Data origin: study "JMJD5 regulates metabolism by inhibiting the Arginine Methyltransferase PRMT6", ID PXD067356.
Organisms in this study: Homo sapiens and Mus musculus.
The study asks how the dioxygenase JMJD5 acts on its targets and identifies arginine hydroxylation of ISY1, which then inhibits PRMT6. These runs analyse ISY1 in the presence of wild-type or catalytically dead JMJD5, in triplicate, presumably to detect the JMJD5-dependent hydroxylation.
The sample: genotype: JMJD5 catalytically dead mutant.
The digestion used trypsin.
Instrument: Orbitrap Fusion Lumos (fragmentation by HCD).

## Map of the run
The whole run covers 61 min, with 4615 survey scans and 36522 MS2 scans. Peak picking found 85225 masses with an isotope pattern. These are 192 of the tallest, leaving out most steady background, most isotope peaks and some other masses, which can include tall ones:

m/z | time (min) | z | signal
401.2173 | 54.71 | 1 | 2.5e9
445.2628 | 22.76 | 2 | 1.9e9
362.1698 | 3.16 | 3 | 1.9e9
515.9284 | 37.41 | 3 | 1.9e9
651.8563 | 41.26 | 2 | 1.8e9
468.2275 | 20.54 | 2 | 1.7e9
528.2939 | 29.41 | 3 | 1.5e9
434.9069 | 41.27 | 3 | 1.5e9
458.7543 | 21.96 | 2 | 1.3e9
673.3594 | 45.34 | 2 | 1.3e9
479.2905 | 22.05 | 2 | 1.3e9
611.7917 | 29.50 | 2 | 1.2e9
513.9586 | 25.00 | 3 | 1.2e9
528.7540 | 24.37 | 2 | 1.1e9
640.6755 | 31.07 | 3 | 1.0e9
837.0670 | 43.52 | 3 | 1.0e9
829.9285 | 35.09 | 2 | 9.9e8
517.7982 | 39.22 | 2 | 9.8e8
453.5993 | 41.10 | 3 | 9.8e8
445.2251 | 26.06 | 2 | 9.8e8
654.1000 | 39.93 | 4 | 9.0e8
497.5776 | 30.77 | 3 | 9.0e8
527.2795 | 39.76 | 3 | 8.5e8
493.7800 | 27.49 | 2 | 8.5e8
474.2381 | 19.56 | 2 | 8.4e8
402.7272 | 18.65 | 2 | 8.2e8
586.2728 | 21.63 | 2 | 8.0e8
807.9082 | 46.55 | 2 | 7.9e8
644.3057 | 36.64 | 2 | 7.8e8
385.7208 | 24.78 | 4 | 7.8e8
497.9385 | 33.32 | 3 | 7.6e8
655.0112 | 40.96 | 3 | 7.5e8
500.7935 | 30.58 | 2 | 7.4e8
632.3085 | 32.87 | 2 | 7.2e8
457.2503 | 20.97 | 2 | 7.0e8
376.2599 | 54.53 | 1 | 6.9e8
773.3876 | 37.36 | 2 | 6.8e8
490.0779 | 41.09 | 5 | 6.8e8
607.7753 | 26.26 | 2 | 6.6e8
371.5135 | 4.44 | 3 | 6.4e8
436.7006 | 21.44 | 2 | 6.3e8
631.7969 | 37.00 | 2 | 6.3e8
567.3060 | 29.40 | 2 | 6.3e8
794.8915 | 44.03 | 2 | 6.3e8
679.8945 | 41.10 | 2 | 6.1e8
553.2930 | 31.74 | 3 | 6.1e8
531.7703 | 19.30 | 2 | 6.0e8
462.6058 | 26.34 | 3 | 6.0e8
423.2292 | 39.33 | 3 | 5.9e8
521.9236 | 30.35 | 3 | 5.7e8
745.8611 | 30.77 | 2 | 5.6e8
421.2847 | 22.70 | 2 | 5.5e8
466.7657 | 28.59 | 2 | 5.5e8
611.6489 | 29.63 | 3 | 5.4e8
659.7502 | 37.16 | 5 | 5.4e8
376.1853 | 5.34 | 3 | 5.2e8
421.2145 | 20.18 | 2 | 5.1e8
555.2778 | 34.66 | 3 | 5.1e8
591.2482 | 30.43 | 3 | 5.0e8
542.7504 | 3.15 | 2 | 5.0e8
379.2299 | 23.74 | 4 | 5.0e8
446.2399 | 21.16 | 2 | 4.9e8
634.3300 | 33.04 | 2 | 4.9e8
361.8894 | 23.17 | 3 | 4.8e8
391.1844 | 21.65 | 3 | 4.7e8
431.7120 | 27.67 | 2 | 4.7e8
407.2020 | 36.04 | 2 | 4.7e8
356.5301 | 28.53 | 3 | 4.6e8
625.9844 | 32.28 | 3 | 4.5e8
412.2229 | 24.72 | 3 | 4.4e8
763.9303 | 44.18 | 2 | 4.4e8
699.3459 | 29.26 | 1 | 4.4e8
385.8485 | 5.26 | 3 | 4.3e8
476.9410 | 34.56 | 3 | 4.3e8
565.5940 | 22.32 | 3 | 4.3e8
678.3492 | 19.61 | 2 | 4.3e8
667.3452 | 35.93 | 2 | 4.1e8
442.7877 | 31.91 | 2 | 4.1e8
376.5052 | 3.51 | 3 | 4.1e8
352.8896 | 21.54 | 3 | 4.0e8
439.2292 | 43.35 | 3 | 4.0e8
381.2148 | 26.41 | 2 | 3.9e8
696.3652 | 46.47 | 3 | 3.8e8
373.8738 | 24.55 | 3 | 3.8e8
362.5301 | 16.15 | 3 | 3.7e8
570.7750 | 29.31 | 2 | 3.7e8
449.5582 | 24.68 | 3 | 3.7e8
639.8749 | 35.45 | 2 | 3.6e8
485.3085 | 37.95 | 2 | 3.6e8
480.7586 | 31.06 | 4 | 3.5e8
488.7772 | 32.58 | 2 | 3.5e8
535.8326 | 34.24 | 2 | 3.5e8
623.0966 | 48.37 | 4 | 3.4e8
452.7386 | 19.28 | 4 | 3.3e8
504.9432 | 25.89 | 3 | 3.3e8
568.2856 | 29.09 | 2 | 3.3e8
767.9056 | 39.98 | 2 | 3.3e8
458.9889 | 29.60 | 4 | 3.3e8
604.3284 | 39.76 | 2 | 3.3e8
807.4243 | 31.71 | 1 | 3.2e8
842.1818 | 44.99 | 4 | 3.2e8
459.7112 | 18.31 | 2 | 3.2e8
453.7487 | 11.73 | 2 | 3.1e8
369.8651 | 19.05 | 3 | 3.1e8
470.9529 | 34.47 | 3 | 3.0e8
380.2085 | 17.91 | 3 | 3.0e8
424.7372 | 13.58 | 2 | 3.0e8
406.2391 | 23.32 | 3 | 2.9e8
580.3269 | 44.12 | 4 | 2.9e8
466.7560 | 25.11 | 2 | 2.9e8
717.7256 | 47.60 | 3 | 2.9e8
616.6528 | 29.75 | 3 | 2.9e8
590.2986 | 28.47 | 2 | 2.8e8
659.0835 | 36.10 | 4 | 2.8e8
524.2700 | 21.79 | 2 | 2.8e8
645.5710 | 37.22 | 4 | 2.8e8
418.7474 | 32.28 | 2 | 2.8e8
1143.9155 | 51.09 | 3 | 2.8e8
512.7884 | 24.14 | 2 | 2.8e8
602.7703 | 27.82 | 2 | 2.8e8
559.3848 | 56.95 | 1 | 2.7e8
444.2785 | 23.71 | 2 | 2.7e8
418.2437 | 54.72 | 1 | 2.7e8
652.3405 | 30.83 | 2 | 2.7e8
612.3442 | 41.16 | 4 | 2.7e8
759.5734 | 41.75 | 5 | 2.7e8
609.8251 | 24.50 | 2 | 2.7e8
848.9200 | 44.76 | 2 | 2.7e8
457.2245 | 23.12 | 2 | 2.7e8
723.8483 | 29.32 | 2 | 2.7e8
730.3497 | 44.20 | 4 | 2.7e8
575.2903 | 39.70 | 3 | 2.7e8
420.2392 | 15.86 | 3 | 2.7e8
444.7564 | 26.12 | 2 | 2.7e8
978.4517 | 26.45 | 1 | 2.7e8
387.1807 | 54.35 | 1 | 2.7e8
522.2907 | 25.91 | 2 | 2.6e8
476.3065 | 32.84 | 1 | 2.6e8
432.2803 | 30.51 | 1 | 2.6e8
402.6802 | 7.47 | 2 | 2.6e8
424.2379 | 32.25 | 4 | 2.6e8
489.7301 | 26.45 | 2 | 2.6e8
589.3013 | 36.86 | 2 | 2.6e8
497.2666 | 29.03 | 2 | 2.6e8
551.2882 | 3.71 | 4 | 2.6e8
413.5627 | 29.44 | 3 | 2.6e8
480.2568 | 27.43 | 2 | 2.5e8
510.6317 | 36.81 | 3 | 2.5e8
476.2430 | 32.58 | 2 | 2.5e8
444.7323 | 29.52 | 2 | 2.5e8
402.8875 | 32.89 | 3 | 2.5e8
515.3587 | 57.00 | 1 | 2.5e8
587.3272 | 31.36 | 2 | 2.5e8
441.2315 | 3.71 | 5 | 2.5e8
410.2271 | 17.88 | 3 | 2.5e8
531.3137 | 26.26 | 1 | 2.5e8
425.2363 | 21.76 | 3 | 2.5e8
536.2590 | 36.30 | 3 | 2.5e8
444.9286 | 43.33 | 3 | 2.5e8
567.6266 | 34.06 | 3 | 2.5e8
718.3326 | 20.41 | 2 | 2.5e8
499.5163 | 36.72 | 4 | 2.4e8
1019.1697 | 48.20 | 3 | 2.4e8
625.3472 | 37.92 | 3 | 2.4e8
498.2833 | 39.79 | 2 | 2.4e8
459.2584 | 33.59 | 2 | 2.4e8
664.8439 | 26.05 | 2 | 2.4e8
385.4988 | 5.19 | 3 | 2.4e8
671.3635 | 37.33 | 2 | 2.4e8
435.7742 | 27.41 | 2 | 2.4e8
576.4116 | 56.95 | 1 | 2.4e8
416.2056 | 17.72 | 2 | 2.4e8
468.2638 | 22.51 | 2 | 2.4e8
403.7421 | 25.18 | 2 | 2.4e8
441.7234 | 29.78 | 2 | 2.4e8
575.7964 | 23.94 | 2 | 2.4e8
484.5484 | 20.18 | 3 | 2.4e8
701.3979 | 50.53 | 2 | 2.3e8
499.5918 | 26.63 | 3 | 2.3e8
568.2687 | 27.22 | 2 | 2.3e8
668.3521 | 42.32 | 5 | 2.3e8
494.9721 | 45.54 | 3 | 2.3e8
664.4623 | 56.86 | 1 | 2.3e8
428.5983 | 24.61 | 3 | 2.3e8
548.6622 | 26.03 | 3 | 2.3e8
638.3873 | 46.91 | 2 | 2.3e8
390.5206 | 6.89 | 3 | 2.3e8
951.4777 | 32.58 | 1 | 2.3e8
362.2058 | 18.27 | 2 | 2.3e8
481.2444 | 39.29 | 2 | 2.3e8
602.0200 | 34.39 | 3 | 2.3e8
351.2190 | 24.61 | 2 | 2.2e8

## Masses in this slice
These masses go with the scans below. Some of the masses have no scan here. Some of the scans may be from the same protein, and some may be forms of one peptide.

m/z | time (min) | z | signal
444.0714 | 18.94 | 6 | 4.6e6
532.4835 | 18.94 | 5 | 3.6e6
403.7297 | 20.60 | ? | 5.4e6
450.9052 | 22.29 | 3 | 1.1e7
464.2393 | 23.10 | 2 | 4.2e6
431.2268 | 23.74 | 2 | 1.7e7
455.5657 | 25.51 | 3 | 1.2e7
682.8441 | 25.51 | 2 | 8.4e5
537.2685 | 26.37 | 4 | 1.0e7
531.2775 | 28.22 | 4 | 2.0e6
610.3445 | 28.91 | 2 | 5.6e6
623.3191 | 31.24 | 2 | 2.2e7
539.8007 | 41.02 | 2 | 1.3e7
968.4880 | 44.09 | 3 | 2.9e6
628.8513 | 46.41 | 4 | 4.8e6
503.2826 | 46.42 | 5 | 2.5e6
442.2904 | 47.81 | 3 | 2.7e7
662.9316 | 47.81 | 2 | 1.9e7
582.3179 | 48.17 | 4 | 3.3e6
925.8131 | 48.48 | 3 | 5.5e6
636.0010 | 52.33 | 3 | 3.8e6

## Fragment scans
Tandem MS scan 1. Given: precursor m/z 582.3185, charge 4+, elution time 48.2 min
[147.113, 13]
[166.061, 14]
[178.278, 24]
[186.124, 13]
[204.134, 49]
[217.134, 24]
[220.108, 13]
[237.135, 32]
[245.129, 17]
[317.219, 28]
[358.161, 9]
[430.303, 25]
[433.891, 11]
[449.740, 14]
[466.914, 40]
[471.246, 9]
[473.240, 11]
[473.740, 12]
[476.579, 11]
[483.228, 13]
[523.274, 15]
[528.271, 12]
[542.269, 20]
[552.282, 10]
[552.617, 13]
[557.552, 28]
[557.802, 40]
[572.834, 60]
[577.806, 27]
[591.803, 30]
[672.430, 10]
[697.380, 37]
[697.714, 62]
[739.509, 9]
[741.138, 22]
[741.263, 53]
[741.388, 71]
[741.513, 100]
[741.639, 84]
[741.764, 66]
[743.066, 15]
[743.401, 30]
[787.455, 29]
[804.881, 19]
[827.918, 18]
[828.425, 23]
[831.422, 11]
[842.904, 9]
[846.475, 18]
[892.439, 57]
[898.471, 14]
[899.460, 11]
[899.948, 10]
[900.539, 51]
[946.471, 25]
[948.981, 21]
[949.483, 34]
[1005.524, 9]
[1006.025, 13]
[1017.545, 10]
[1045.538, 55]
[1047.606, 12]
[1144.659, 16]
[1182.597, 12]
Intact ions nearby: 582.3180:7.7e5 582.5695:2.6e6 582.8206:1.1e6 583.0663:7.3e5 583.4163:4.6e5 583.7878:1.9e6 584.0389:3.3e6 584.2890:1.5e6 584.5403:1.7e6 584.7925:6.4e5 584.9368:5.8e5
Peptide candidates:
1. VHFRC(cam)VVFHPFLDEILIGK (0.99)
Protein: DNA-directed RNA polymerase III subunit RPC8 (POLR3H, Q9Y535)
Fragment assignments:
147.113  y1
186.124  y2-H2O
204.134  y2
237.135  b2
317.219  y3
358.161  internal LDE
430.303  y4
449.740  b7^2
471.246  internal LDEI
473.240  internal PFLD
523.274  b8^2
552.282  b13^3
552.617  b13^3 13C
557.552  y18^4
557.802  y18^4 13C
572.834  y10^2
591.803  b9^2
672.430  y6
697.380  y17^3
697.714  y17^3 13C
743.066  y18^3
743.401  y18^3 13C
787.455  y7
827.918  b13^2
828.425  b13^2 13C
892.439  b14^2
898.471  b7
900.539  y8
948.981  b15^2
949.483  b15^2 13C
1005.524  b16^2
1006.025  b16^2 13C
1017.545  a8
1045.538  b8
1047.606  y9
1144.659  y10
1182.597  b9

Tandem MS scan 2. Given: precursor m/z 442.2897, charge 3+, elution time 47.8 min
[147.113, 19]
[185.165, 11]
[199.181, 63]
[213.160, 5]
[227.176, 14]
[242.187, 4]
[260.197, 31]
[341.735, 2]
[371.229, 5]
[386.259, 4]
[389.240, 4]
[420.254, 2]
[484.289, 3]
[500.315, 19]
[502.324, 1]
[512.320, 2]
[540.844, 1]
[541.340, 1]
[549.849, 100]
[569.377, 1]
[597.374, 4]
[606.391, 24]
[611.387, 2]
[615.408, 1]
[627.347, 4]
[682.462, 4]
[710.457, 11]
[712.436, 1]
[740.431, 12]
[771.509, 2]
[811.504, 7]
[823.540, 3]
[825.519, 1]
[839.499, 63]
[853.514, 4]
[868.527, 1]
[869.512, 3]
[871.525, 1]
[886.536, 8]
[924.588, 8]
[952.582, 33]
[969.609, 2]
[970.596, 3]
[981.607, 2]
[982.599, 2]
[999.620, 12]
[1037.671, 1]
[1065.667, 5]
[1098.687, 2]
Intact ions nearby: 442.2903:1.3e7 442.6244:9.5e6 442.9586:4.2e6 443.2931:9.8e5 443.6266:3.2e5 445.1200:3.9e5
Peptide candidates:
1. LIVLDRLIELK (0.99)
Protein: Coatomer subunit beta (COPB1, P53618)
Fragment assignments:
147.113  y1
185.165  internal IV-CO
199.181  a2
213.160  internal IV
227.176  b2
242.187  y2-H2O
260.197  y2
371.229  y3-H2O
386.259  y6^2
389.240  y3
484.289  internal VLDR
500.315  y8^2
502.324  y4
512.320  internal RLIE
540.844  y9-H2O^2
541.340  y9-NH3^2
549.849  y9^2
606.391  y10^2
615.408  y5
682.462  a6
710.457  b6
771.509  y6
823.540  b7
868.527  y7-H2O
869.512  y7-NH3
886.536  y7
981.607  y8-H2O
982.599  y8-NH3
999.620  y8
1037.671  a9
1065.667  b9
1098.687  y9

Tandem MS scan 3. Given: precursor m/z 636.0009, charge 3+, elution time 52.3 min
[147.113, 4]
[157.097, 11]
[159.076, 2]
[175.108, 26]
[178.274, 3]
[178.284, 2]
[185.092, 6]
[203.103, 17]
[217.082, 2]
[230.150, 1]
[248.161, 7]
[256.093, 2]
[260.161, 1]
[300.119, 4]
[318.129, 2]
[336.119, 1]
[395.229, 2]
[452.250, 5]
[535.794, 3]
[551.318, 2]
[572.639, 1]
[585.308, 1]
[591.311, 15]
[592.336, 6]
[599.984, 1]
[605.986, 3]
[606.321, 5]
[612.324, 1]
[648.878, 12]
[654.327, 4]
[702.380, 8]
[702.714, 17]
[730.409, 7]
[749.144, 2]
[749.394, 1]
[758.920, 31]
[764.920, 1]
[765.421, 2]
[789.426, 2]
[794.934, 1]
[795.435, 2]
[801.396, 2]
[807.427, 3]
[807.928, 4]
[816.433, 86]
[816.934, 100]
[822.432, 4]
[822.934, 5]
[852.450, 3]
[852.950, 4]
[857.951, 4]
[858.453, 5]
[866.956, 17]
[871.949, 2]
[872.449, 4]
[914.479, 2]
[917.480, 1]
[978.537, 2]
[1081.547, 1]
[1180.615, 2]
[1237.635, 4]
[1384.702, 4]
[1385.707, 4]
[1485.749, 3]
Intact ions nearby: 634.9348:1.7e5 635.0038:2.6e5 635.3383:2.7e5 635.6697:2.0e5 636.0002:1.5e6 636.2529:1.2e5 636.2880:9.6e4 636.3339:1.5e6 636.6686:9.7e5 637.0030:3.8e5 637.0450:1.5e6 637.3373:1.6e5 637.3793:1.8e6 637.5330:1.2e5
Peptide candidates: no peptide assigned

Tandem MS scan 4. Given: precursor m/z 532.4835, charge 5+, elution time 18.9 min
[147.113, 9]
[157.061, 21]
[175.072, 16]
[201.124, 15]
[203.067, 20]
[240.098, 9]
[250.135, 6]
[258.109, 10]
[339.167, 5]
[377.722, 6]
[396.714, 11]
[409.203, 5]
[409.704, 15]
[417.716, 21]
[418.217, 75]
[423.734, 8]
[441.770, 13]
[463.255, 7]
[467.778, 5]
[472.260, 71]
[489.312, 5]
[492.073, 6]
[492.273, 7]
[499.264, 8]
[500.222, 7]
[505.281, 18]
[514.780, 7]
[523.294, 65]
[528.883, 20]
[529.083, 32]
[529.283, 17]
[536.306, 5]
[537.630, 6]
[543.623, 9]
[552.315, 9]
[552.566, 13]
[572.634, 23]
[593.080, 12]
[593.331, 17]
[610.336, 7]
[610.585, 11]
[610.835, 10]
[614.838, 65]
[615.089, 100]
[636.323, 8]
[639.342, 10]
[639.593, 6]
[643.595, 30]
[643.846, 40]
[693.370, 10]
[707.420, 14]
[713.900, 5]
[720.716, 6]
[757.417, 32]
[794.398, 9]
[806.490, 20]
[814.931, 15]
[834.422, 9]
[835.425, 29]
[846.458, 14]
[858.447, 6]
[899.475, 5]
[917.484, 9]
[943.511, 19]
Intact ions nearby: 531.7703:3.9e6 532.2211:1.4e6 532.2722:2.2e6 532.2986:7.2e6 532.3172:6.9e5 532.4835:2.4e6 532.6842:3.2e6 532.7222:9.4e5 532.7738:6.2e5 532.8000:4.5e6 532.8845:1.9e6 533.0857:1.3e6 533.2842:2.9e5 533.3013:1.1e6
Peptide candidates:
1. SDSYGGRHHRLALHKPPLHHQSK (0.90)
Protein: Cleavage and polyadenylation specificity factor subunit 1 (CPSF1, Q10570)
Fragment assignments:
147.113  y1
175.072  a2
203.067  b2
250.135  y4^2
423.734  y7^2
463.255  y8-H2O^2
472.260  y8^2
492.073  y21^5
492.273  y21^5 13C
499.264  y4
528.883  parent-H2O^5
529.083  parent-NH3^5
529.283  parent-NH3^5 13C
536.306  y9^2
572.634  b15^3
636.323  y5
720.716  b19^3
794.398  b14^2
846.458  y7
858.447  b15^2
943.511  y8

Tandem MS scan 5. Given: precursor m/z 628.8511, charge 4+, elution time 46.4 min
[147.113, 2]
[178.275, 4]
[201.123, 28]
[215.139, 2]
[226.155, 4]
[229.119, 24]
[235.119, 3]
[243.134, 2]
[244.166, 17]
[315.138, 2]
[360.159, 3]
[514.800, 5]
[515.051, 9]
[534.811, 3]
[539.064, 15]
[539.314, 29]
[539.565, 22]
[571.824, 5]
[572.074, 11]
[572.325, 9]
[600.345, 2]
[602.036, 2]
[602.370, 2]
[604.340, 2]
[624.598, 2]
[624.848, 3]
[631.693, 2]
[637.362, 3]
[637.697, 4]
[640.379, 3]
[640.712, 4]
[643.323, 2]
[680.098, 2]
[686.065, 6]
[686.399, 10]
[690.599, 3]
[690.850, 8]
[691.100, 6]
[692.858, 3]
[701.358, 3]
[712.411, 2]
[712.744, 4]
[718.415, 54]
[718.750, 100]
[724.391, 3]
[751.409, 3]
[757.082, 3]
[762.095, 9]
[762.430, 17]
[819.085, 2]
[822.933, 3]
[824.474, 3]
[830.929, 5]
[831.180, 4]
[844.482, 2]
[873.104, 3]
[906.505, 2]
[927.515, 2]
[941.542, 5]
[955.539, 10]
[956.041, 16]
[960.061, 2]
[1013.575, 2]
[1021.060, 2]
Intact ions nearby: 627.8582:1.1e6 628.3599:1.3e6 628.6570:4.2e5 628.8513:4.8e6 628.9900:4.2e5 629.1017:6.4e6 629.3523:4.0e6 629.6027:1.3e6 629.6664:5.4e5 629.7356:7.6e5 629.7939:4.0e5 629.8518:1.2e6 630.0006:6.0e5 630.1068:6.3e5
Peptide candidates:
1. DLMPHDLARAALTGLLHRTSVPK (0.90)
Protein: Trifunctional enzyme subunit beta, mitochondrial (HADHB, P55084)
Fragment assignments:
147.113  y1
201.123  a2
226.155  y2-H2O
229.119  b2
244.166  y2
360.159  b3
539.064  y20^4
539.314  y20^4 13C
539.565  y20^4 13C2
571.824  y21^4
572.074  y21^4 13C
572.325  y21^4 13C2
602.036  y17^3
602.370  y17^3 13C
624.598  parent-NH3^4
624.848  parent-NH3^4 13C
640.379  y18^3
640.712  y18^3 13C
686.065  y19^3
686.399  y19^3 13C
718.415  y20^3
718.750  y20^3 13C
757.082  b21^3
762.095  y21^3
762.430  y21^3 13C
824.474  y7
960.061  y18^2

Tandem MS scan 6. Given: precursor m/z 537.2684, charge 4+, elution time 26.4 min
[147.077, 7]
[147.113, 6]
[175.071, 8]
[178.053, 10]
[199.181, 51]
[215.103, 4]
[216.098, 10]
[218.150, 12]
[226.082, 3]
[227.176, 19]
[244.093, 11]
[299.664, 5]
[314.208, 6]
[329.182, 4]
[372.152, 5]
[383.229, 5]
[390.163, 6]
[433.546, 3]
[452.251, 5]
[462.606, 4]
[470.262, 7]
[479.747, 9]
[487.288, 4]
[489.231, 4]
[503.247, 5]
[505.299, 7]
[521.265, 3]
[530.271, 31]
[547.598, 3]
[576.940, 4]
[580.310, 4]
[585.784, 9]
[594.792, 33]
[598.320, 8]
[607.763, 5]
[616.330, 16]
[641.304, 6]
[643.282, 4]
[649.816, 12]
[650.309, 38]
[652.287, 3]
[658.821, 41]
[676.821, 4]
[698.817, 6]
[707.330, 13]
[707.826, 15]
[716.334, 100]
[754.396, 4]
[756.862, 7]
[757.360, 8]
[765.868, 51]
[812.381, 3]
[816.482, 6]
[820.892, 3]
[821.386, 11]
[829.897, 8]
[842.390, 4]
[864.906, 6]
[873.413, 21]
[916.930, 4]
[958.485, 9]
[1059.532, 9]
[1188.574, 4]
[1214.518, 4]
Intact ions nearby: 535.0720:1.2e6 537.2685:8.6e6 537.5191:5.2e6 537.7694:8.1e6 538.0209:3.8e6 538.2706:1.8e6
Peptide candidates:
1. LISSSQVDQETGFNRHEAK (0.99)
Protein: E3 ubiquitin-protein ligase Praja-2 (PJA2, O43164)
Fragment assignments:
147.077  internal SS-CO
147.113  y1
175.071  internal SS
199.181  a2
215.103  internal VD
216.098  internal SQ
218.150  y2
227.176  b2
244.093  internal DQ
314.208  b3
329.182  y3-H2O
383.229  b4-H2O
390.163  internal SSSQ
470.262  b5-H2O
479.747  y8^2
521.265  y9-H2O^2
530.271  y9^2
585.784  y10-H2O^2
594.792  y10^2
598.320  b6-H2O
616.330  b6
649.816  y11-H2O^2
650.309  y11-NH3^2
658.821  y11^2
707.330  y12-H2O^2
707.826  y12-NH3^2
716.334  y12^2
754.396  y6
756.862  y13-H2O^2
757.360  y13-NH3^2
765.868  y13^2
820.892  y14-H2O^2
821.386  y14-NH3^2
829.897  y14^2
864.906  y15-NH3^2
873.413  y15^2
916.930  y16^2
958.485  b9
1059.532  y9
1188.574  b11

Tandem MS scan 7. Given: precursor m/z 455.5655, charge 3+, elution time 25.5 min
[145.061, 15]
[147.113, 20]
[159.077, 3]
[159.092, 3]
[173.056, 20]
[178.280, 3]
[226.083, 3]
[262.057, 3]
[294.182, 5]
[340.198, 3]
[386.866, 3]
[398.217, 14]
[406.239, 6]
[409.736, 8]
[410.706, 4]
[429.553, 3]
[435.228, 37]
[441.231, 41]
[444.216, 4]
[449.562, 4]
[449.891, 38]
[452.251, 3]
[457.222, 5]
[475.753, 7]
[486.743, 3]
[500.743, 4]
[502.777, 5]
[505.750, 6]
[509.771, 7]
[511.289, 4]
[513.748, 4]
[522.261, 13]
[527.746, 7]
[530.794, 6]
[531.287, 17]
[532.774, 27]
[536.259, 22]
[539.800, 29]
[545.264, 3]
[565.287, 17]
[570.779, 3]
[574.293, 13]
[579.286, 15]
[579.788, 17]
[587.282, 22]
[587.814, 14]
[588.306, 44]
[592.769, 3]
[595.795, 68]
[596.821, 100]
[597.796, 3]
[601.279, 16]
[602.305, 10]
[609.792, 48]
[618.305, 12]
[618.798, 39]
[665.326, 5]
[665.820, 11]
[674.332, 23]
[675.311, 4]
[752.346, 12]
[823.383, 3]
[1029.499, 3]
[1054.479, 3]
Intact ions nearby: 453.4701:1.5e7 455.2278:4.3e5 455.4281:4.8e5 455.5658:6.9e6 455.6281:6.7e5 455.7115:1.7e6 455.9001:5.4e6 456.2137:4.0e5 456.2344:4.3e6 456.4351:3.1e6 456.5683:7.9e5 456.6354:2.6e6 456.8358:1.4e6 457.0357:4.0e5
Peptide candidates:
1. (carb)-ENGWRARSAFK (0.90)
Protein: tRNA (cytidine(32)/guanosine(34)-2'-O)-methyltransferase (FTSJ1, Q9UET6)
Fragment assignments:
145.061  a1
147.113  y1
159.077  internal SA
159.092  immonium W
173.056  b1
294.182  y2
340.198  y6^2
398.217  y10^3
409.736  y7-NH3^2
435.228  y4-NH3
449.562  parent-H2O^3
449.891  parent-NH3^3
452.251  y4
457.222  b7^2
500.743  b8^2
502.777  y8-NH3^2
511.289  y8^2
527.746  b9-NH3^2
530.794  y9-H2O^2
531.287  y9-NH3^2
536.259  b9^2
539.800  y9^2
587.814  y10-H2O^2
588.306  y10-NH3^2
596.821  y10^2
601.279  b10-NH3^2
609.792  b10^2
1054.479  b9-NH3

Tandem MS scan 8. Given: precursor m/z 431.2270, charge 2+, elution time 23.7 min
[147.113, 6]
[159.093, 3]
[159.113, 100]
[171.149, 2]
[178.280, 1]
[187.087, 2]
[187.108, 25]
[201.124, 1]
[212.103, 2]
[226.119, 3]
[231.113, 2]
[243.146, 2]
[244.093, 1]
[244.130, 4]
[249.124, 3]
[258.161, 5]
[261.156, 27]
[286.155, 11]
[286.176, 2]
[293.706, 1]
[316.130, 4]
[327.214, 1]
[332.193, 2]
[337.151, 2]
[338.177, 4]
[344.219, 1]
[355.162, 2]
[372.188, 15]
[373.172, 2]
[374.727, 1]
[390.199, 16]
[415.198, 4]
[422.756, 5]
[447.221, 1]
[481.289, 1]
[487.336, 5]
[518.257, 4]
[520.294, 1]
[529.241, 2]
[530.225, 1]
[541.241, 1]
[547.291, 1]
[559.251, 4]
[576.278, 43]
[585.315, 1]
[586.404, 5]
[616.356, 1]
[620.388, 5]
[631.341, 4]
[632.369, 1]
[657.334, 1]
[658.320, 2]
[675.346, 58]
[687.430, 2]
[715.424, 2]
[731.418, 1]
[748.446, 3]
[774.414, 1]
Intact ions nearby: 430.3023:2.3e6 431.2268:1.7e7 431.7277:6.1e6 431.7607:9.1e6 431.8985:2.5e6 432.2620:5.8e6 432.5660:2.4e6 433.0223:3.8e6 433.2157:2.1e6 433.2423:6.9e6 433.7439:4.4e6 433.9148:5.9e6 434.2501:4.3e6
Peptide candidates:
1. SVVWENK (0.99)
Protein: Cleavage and polyadenylation specificity factor subunit 1 (CPSF1, Q10570)
Fragment assignments:
147.113  y1
159.093  immonium W
159.113  a2
187.108  b2
243.146  y2-H2O
244.093  internal EN
244.130  y2-NH3
258.161  internal VW-CO
261.156  y2
286.155  internal VW
286.176  b3
316.130  internal WE
338.177  y5^2
372.188  y3-H2O
373.172  y3-NH3
390.199  y3
415.198  internal VWE
529.241  internal VWEN
559.251  y4-NH3
576.278  y4
657.334  y5-H2O
658.320  y5-NH3
675.346  y5
774.414  y6

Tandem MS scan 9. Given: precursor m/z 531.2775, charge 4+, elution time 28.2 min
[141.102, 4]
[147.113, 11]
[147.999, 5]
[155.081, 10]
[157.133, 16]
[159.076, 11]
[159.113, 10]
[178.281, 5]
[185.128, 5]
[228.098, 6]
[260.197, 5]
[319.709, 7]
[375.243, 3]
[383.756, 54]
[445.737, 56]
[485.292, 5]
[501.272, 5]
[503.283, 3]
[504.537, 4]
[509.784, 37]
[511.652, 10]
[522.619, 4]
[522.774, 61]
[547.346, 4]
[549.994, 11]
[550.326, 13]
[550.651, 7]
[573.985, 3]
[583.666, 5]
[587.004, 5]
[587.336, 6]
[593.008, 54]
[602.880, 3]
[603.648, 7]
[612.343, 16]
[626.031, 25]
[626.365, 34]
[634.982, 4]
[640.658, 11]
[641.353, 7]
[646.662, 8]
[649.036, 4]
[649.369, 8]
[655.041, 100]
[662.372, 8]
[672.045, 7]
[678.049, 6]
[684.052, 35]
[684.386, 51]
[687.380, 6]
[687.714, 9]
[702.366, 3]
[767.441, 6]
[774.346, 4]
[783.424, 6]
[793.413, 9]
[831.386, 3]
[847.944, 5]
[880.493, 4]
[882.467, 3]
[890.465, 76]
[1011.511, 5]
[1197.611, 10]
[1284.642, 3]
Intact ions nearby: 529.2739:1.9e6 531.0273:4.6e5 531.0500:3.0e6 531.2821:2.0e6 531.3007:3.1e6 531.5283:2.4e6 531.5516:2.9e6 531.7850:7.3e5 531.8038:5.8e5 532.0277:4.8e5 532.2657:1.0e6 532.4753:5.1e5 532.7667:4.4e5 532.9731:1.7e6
Peptide candidates:
1. ALENETNERNLAHQELIK (0.90)
Protein: Centrosomal protein CEP57L1 (CEP57L1, Q8IYX8)
Fragment assignments:
147.113  y1
157.133  a2
185.128  b2
260.197  y2
522.619  y13^3
603.648  y15^3
646.662  y16^3
767.441  y6
783.424  y13^2
847.944  y14^2

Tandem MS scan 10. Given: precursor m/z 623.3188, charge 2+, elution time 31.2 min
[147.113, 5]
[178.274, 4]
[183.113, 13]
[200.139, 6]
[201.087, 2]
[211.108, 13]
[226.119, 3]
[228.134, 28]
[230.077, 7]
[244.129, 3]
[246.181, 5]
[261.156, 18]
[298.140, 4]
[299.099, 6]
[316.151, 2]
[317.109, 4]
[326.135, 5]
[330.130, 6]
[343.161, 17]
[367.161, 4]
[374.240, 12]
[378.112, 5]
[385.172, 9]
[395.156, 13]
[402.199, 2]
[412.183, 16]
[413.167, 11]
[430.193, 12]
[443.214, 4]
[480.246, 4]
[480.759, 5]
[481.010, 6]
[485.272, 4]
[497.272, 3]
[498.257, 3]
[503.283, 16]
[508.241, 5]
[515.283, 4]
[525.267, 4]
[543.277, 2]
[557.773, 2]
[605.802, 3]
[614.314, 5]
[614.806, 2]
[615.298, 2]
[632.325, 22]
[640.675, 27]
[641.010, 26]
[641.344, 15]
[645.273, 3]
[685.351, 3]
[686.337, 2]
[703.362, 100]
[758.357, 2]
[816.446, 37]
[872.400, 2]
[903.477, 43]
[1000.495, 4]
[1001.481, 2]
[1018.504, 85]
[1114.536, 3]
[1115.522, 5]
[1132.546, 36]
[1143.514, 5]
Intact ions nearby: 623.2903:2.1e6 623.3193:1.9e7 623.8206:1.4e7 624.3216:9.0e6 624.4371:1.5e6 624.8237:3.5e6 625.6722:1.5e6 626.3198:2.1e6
Peptide candidates:
1. LNDSIAEELNK (0.99)
Protein: DNA-directed RNA polymerase III subunit RPC8 (POLR3H, Q9Y535)
Fragment assignments:
147.113  y1
200.139  a2
201.087  internal AE
211.108  b2-NH3
228.134  b2
230.077  internal ND
244.129  y2-NH3
261.156  y2
298.140  internal DSI-H2O
299.099  internal NDS-H2O
316.151  internal DSI
317.109  internal NDS
326.135  b3-NH3
330.130  internal AEE
343.161  b3
374.240  y3
402.199  a4
412.183  b4-H2O
413.167  b4-NH3
430.193  b4
443.214  internal IAEE
485.272  y4-H2O
503.283  y4
515.283  a5
525.267  b5-H2O
543.277  b5
557.773  y10-H2O^2
614.314  b6
614.806  parent-NH3^2
615.298  y5-NH3
632.325  y5
685.351  y6-H2O
686.337  y6-NH3
703.362  y6
816.446  y7
872.400  b8
903.477  y8
1000.495  y9-H2O
1001.481  y9-NH3
1018.504  y9
1114.536  y10-H2O
1115.522  y10-NH3
1132.546  y10

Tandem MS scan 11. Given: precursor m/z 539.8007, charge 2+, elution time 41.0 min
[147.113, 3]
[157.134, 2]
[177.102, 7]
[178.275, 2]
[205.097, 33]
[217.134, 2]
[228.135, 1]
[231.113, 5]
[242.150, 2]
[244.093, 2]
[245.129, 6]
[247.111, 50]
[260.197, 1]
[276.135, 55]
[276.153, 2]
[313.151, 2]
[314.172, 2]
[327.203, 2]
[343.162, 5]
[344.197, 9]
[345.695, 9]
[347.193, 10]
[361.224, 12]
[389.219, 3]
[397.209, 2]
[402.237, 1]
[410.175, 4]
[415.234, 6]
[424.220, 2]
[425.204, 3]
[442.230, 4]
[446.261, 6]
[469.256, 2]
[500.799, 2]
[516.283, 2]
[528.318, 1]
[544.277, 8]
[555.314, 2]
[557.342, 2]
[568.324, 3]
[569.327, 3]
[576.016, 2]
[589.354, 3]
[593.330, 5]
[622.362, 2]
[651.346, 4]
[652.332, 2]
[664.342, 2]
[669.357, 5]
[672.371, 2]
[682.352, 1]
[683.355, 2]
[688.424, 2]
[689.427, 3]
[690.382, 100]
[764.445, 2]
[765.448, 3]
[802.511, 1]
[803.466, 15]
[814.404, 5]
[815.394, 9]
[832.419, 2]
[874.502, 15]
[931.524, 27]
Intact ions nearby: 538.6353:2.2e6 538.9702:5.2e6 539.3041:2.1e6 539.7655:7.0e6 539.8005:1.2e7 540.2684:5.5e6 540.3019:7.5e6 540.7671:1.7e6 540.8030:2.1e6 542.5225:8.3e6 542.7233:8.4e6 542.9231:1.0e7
Peptide candidates:
1. FGALPFVAEK (0.99)
Protein: Centrosomal protein CEP57L1 (CEP57L1, Q8IYX8)
Fragment assignments:
147.113  y1
177.102  a2
205.097  b2
217.134  internal PF-CO
242.150  internal GAL
245.129  internal PF
276.135  b3
276.153  y2
344.197  internal PFV
345.695  y6^2
347.193  y3
361.224  a4
389.219  b4
402.237  y7^2
415.234  internal PFVA
446.261  y4
544.277  internal PFVAE
593.330  y5
672.371  y6-H2O
690.382  y6
803.466  y7
874.502  y8
931.524  y9
Likely also present: QDVVLNYPM, 2+, precursor 539.77. Ions: b2 244.093, y2 247.111, b3 343.162, y3 410.175, b4 442.230, b5 555.314, b6 669.357, b7 832.419

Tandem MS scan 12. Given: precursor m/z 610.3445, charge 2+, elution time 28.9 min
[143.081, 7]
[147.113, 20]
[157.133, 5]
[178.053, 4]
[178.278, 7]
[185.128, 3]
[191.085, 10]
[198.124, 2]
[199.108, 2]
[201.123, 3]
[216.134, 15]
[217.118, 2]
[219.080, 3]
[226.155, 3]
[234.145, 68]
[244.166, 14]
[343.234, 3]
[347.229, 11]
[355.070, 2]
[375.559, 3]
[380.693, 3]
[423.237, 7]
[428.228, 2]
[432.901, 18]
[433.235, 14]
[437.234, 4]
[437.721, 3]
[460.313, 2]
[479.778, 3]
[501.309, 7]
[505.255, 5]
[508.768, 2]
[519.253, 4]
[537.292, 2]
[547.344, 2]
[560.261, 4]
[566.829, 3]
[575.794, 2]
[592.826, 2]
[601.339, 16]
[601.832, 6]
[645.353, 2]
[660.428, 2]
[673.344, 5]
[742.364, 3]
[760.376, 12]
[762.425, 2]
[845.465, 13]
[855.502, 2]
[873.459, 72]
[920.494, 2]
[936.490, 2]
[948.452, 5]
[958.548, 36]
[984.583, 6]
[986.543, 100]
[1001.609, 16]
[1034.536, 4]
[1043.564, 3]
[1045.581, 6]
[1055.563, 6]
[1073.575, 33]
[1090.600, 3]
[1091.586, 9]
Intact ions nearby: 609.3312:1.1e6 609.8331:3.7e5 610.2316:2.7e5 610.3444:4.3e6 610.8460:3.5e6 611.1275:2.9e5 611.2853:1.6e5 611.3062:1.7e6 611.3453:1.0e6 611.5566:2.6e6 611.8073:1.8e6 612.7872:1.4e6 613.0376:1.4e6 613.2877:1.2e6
Peptide candidates:
1. SMGQRLSLISK (0.99)
Protein: Trifunctional enzyme subunit beta, mitochondrial (HADHB, P55084)
Fragment assignments:
147.113  y1
191.085  a2
201.123  internal LS
216.134  y2-H2O
217.118  y2-NH3
219.080  b2
234.145  y2
347.229  y3
380.693  b7^2
428.228  b8-H2O^2
437.234  b8^2
460.313  y4
501.309  y9^2
537.292  b10^2
547.344  y5
560.261  b5
566.829  y10^2
601.339  parent-H2O^2
601.832  parent-NH3^2
645.353  a6
660.428  y6
673.344  b6
742.364  b7-H2O
760.376  b7
845.465  a8
873.459  b8
958.548  a9
984.583  y9-NH3
986.543  b9
1001.609  y9
1045.581  a10
1055.563  b10-H2O
1073.575  b10

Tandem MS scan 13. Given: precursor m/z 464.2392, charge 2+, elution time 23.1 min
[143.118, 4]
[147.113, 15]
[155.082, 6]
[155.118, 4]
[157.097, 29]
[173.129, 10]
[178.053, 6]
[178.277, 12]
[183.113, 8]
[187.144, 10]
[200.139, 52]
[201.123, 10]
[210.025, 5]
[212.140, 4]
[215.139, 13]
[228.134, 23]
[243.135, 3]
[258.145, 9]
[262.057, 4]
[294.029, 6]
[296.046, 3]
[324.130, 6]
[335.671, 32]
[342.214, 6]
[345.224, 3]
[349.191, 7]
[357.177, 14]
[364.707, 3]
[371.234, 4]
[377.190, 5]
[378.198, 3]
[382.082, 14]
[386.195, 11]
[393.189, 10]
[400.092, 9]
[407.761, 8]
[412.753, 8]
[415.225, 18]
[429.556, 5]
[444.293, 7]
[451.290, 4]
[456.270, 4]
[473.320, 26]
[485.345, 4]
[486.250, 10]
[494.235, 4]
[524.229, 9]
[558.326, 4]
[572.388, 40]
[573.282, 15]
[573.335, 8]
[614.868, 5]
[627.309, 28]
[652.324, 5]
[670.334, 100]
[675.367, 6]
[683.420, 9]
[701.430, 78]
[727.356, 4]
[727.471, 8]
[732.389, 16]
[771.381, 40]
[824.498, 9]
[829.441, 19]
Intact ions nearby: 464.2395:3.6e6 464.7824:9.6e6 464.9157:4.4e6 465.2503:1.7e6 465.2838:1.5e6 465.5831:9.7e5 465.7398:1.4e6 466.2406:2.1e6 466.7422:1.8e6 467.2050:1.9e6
Peptide candidates:
1. (carb)-ITPSHAMK (0.85)
Protein: U2 small nuclear ribonucleoprotein B'' (SNRPB2, P08579)
Fragment assignments:
147.113  y1
157.097  b1
258.145  b2
335.671  y6^2
349.191  y3
377.190  y7-H2O^2
386.195  y7^2
393.189  internal PSHA
486.250  y4
524.229  internal PSHAM
573.282  y5
652.324  y6-H2O
670.334  y6
771.381  y7

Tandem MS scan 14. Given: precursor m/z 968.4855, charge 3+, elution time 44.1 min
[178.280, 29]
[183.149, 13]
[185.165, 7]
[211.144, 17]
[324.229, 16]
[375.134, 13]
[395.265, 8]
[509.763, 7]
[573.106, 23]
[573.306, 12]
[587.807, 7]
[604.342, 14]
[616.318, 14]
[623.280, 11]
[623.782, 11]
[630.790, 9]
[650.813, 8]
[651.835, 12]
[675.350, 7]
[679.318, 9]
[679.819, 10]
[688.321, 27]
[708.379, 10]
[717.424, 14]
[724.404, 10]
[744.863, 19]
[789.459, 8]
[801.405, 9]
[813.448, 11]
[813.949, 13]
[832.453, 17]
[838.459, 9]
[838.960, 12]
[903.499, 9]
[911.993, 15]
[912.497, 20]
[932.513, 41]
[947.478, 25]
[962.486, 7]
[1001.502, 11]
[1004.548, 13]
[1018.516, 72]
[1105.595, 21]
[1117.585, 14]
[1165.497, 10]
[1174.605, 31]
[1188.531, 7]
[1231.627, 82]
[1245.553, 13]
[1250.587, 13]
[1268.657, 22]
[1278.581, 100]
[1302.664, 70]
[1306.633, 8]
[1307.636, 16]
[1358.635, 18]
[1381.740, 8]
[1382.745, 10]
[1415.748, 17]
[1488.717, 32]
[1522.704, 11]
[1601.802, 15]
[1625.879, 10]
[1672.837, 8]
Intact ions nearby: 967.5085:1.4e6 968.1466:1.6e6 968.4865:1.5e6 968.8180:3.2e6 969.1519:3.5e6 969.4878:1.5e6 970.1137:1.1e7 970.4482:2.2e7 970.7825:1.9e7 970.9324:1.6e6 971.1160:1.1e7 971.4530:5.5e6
Peptide candidates:
1. VDC(cam)LSSERMSLPLLAGGVADDINTNKK (0.90)
Protein: Disks large-associated protein 5 (DLGAP5, Q15398)
Fragment assignments:
183.149  internal LP-CO
211.144  internal LP
324.229  internal LPL
375.134  b3
395.265  internal PLLA
509.763  y9^2
587.807  y11^2
604.342  y5
616.318  y12^2
630.790  b11-H2O^2
651.835  y13^2
679.318  b12-H2O^2
679.819  b12-H2O^2 13C
688.321  b12^2
708.379  y14^2
717.424  y6
744.863  b13^2
801.405  b14^2
813.448  y16^2
813.949  y16^2 13C
832.453  y7
947.478  y8
962.486  parent-H2O^3
1018.516  y9
1117.585  y10
1165.497  b10
1174.605  y11
1231.627  y12
1250.587  a11
1278.581  b11
1302.664  y13
1415.748  y14
1488.717  b13
1601.802  b14
1625.879  y16
1672.837  b15

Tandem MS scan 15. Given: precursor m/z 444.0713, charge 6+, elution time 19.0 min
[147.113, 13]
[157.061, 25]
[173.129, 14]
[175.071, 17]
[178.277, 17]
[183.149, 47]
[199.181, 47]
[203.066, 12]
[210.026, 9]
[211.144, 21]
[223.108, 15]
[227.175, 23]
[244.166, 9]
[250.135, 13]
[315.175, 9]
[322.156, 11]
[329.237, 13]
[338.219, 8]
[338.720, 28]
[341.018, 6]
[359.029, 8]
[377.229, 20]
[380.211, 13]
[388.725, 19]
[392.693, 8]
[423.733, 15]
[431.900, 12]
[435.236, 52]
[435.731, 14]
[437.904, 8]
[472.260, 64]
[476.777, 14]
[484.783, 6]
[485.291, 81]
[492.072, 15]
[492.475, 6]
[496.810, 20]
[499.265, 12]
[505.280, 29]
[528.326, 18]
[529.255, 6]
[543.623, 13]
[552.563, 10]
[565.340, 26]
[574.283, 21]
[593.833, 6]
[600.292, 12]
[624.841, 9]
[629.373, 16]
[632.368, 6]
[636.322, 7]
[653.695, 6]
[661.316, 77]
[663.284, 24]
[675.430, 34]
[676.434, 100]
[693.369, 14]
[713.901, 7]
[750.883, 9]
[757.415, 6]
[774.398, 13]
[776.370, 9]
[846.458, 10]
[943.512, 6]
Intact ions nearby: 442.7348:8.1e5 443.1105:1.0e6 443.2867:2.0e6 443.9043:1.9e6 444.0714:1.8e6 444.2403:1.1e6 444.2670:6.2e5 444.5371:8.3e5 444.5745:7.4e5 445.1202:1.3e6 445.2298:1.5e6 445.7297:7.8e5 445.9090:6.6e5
Peptide candidates:
1. SDSYGGRHHRLALHKPPLHHQSK with an M+1 precursor (0.90)
Protein: Cleavage and polyadenylation specificity factor subunit 1 (CPSF1, Q10570)
Fragment assignments:
147.113  y1
175.071  a2
203.066  b2
250.135  y4^2
315.175  y8^3
423.733  y7^2
472.260  y8^2
499.265  y4
636.322  y5
846.458  y7
943.512  y8

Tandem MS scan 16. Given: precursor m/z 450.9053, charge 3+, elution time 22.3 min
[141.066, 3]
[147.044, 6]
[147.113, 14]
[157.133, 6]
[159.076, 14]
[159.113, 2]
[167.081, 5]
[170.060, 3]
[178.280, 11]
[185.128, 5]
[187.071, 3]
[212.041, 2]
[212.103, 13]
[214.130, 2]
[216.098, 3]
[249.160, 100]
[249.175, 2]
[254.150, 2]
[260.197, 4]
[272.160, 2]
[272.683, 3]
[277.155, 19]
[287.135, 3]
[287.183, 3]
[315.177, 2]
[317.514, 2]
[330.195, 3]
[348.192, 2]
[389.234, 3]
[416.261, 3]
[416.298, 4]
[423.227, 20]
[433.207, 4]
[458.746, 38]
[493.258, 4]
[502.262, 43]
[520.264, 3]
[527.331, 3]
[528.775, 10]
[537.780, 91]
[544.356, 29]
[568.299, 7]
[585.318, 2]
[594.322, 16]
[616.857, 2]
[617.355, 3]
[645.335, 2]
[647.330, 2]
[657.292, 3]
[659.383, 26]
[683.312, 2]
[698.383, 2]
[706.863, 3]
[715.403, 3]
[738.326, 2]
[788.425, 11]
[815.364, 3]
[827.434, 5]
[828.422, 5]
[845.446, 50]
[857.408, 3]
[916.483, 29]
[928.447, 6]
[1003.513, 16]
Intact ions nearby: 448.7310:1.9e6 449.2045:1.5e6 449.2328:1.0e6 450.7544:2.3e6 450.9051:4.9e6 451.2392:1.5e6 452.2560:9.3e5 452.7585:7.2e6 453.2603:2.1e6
Peptide candidates:
1. YLASAGEDQRLK (0.99)
Protein: TAF5-like RNA polymerase II p300/CBP-associated factor-associated factor 65 kDa subunit 5L (TAF5L, O75529)
Fragment assignments:
141.066  internal AS-H2O
147.113  y1
157.133  internal LA-CO
159.076  internal AS
185.128  internal LA
187.071  internal GE
216.098  internal SAG
249.160  a2
254.150  internal LAS-H2O
260.197  y2
272.160  internal LAS
272.683  y4^2
277.155  b2
287.135  internal ASAG
330.195  y5^2
348.192  b3
416.298  y3
423.227  y7^2
458.746  y8^2
493.258  y9-H2O^2
502.262  y9^2
527.331  y4-NH3
528.775  y10-H2O^2
537.780  y10^2
544.356  y4
585.318  y11-H2O^2
594.322  y11^2
659.383  y5
788.425  y6
827.434  y7-H2O
828.422  y7-NH3
845.446  y7
916.483  y8
1003.513  y9

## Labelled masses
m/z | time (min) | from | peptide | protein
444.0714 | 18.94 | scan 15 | SDSYGGRHHRLALHKPPLHHQSK with an M+1 precursor | CPSF1
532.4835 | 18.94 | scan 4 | SDSYGGRHHRLALHKPPLHHQSK | CPSF1
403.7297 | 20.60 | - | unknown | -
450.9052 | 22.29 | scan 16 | YLASAGEDQRLK | TAF5L
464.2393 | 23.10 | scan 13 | (carb)-ITPSHAMK | SNRPB2
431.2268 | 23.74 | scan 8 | SVVWENK | CPSF1
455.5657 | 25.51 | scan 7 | (carb)-ENGWRARSAFK | FTSJ1
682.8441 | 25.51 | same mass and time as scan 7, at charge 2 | (carb)-ENGWRARSAFK | FTSJ1
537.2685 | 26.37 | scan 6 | LISSSQVDQETGFNRHEAK | PJA2
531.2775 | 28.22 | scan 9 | ALENETNERNLAHQELIK | CEP57L1
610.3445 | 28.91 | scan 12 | SMGQRLSLISK | HADHB
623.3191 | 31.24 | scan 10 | LNDSIAEELNK | POLR3H
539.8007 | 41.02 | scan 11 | FGALPFVAEK | CEP57L1
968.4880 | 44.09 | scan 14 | VDC(cam)LSSERMSLPLLAGGVADDINTNKK | DLGAP5
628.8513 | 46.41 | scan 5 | DLMPHDLARAALTGLLHRTSVPK | HADHB
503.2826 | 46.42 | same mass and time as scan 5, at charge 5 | DLMPHDLARAALTGLLHRTSVPK | HADHB
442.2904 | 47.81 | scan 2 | LIVLDRLIELK | COPB1
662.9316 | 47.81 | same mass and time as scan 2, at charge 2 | LIVLDRLIELK | COPB1
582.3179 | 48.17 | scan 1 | VHFRC(cam)VVFHPFLDEILIGK | POLR3H
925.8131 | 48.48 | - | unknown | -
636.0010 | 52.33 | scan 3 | unknown | -

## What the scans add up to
- Scans 1 and 10: 2 peptides of DNA-directed RNA polymerase III subunit RPC8 (POLR3H, Q9Y535). These scans cover residues 22-32 and 70-88 of its 204 residues.
- Scans 4, 8 and 15: 2 peptides of Cleavage and polyadenylation specificity factor subunit 1 (CPSF1, Q10570). These scans cover residues 672-694 and 1327-1333 of its 1443 residues.
- Scans 5 and 12: 2 peptides of Trifunctional enzyme subunit beta, mitochondrial (HADHB, P55084). These scans cover residues 73-95 and 191-201 of its 474 residues.
- Scans 9 and 11: 2 peptides of Centrosomal protein CEP57L1 (CEP57L1, Q8IYX8). These scans cover residues 93-110 and 265-274 of its 460 residues.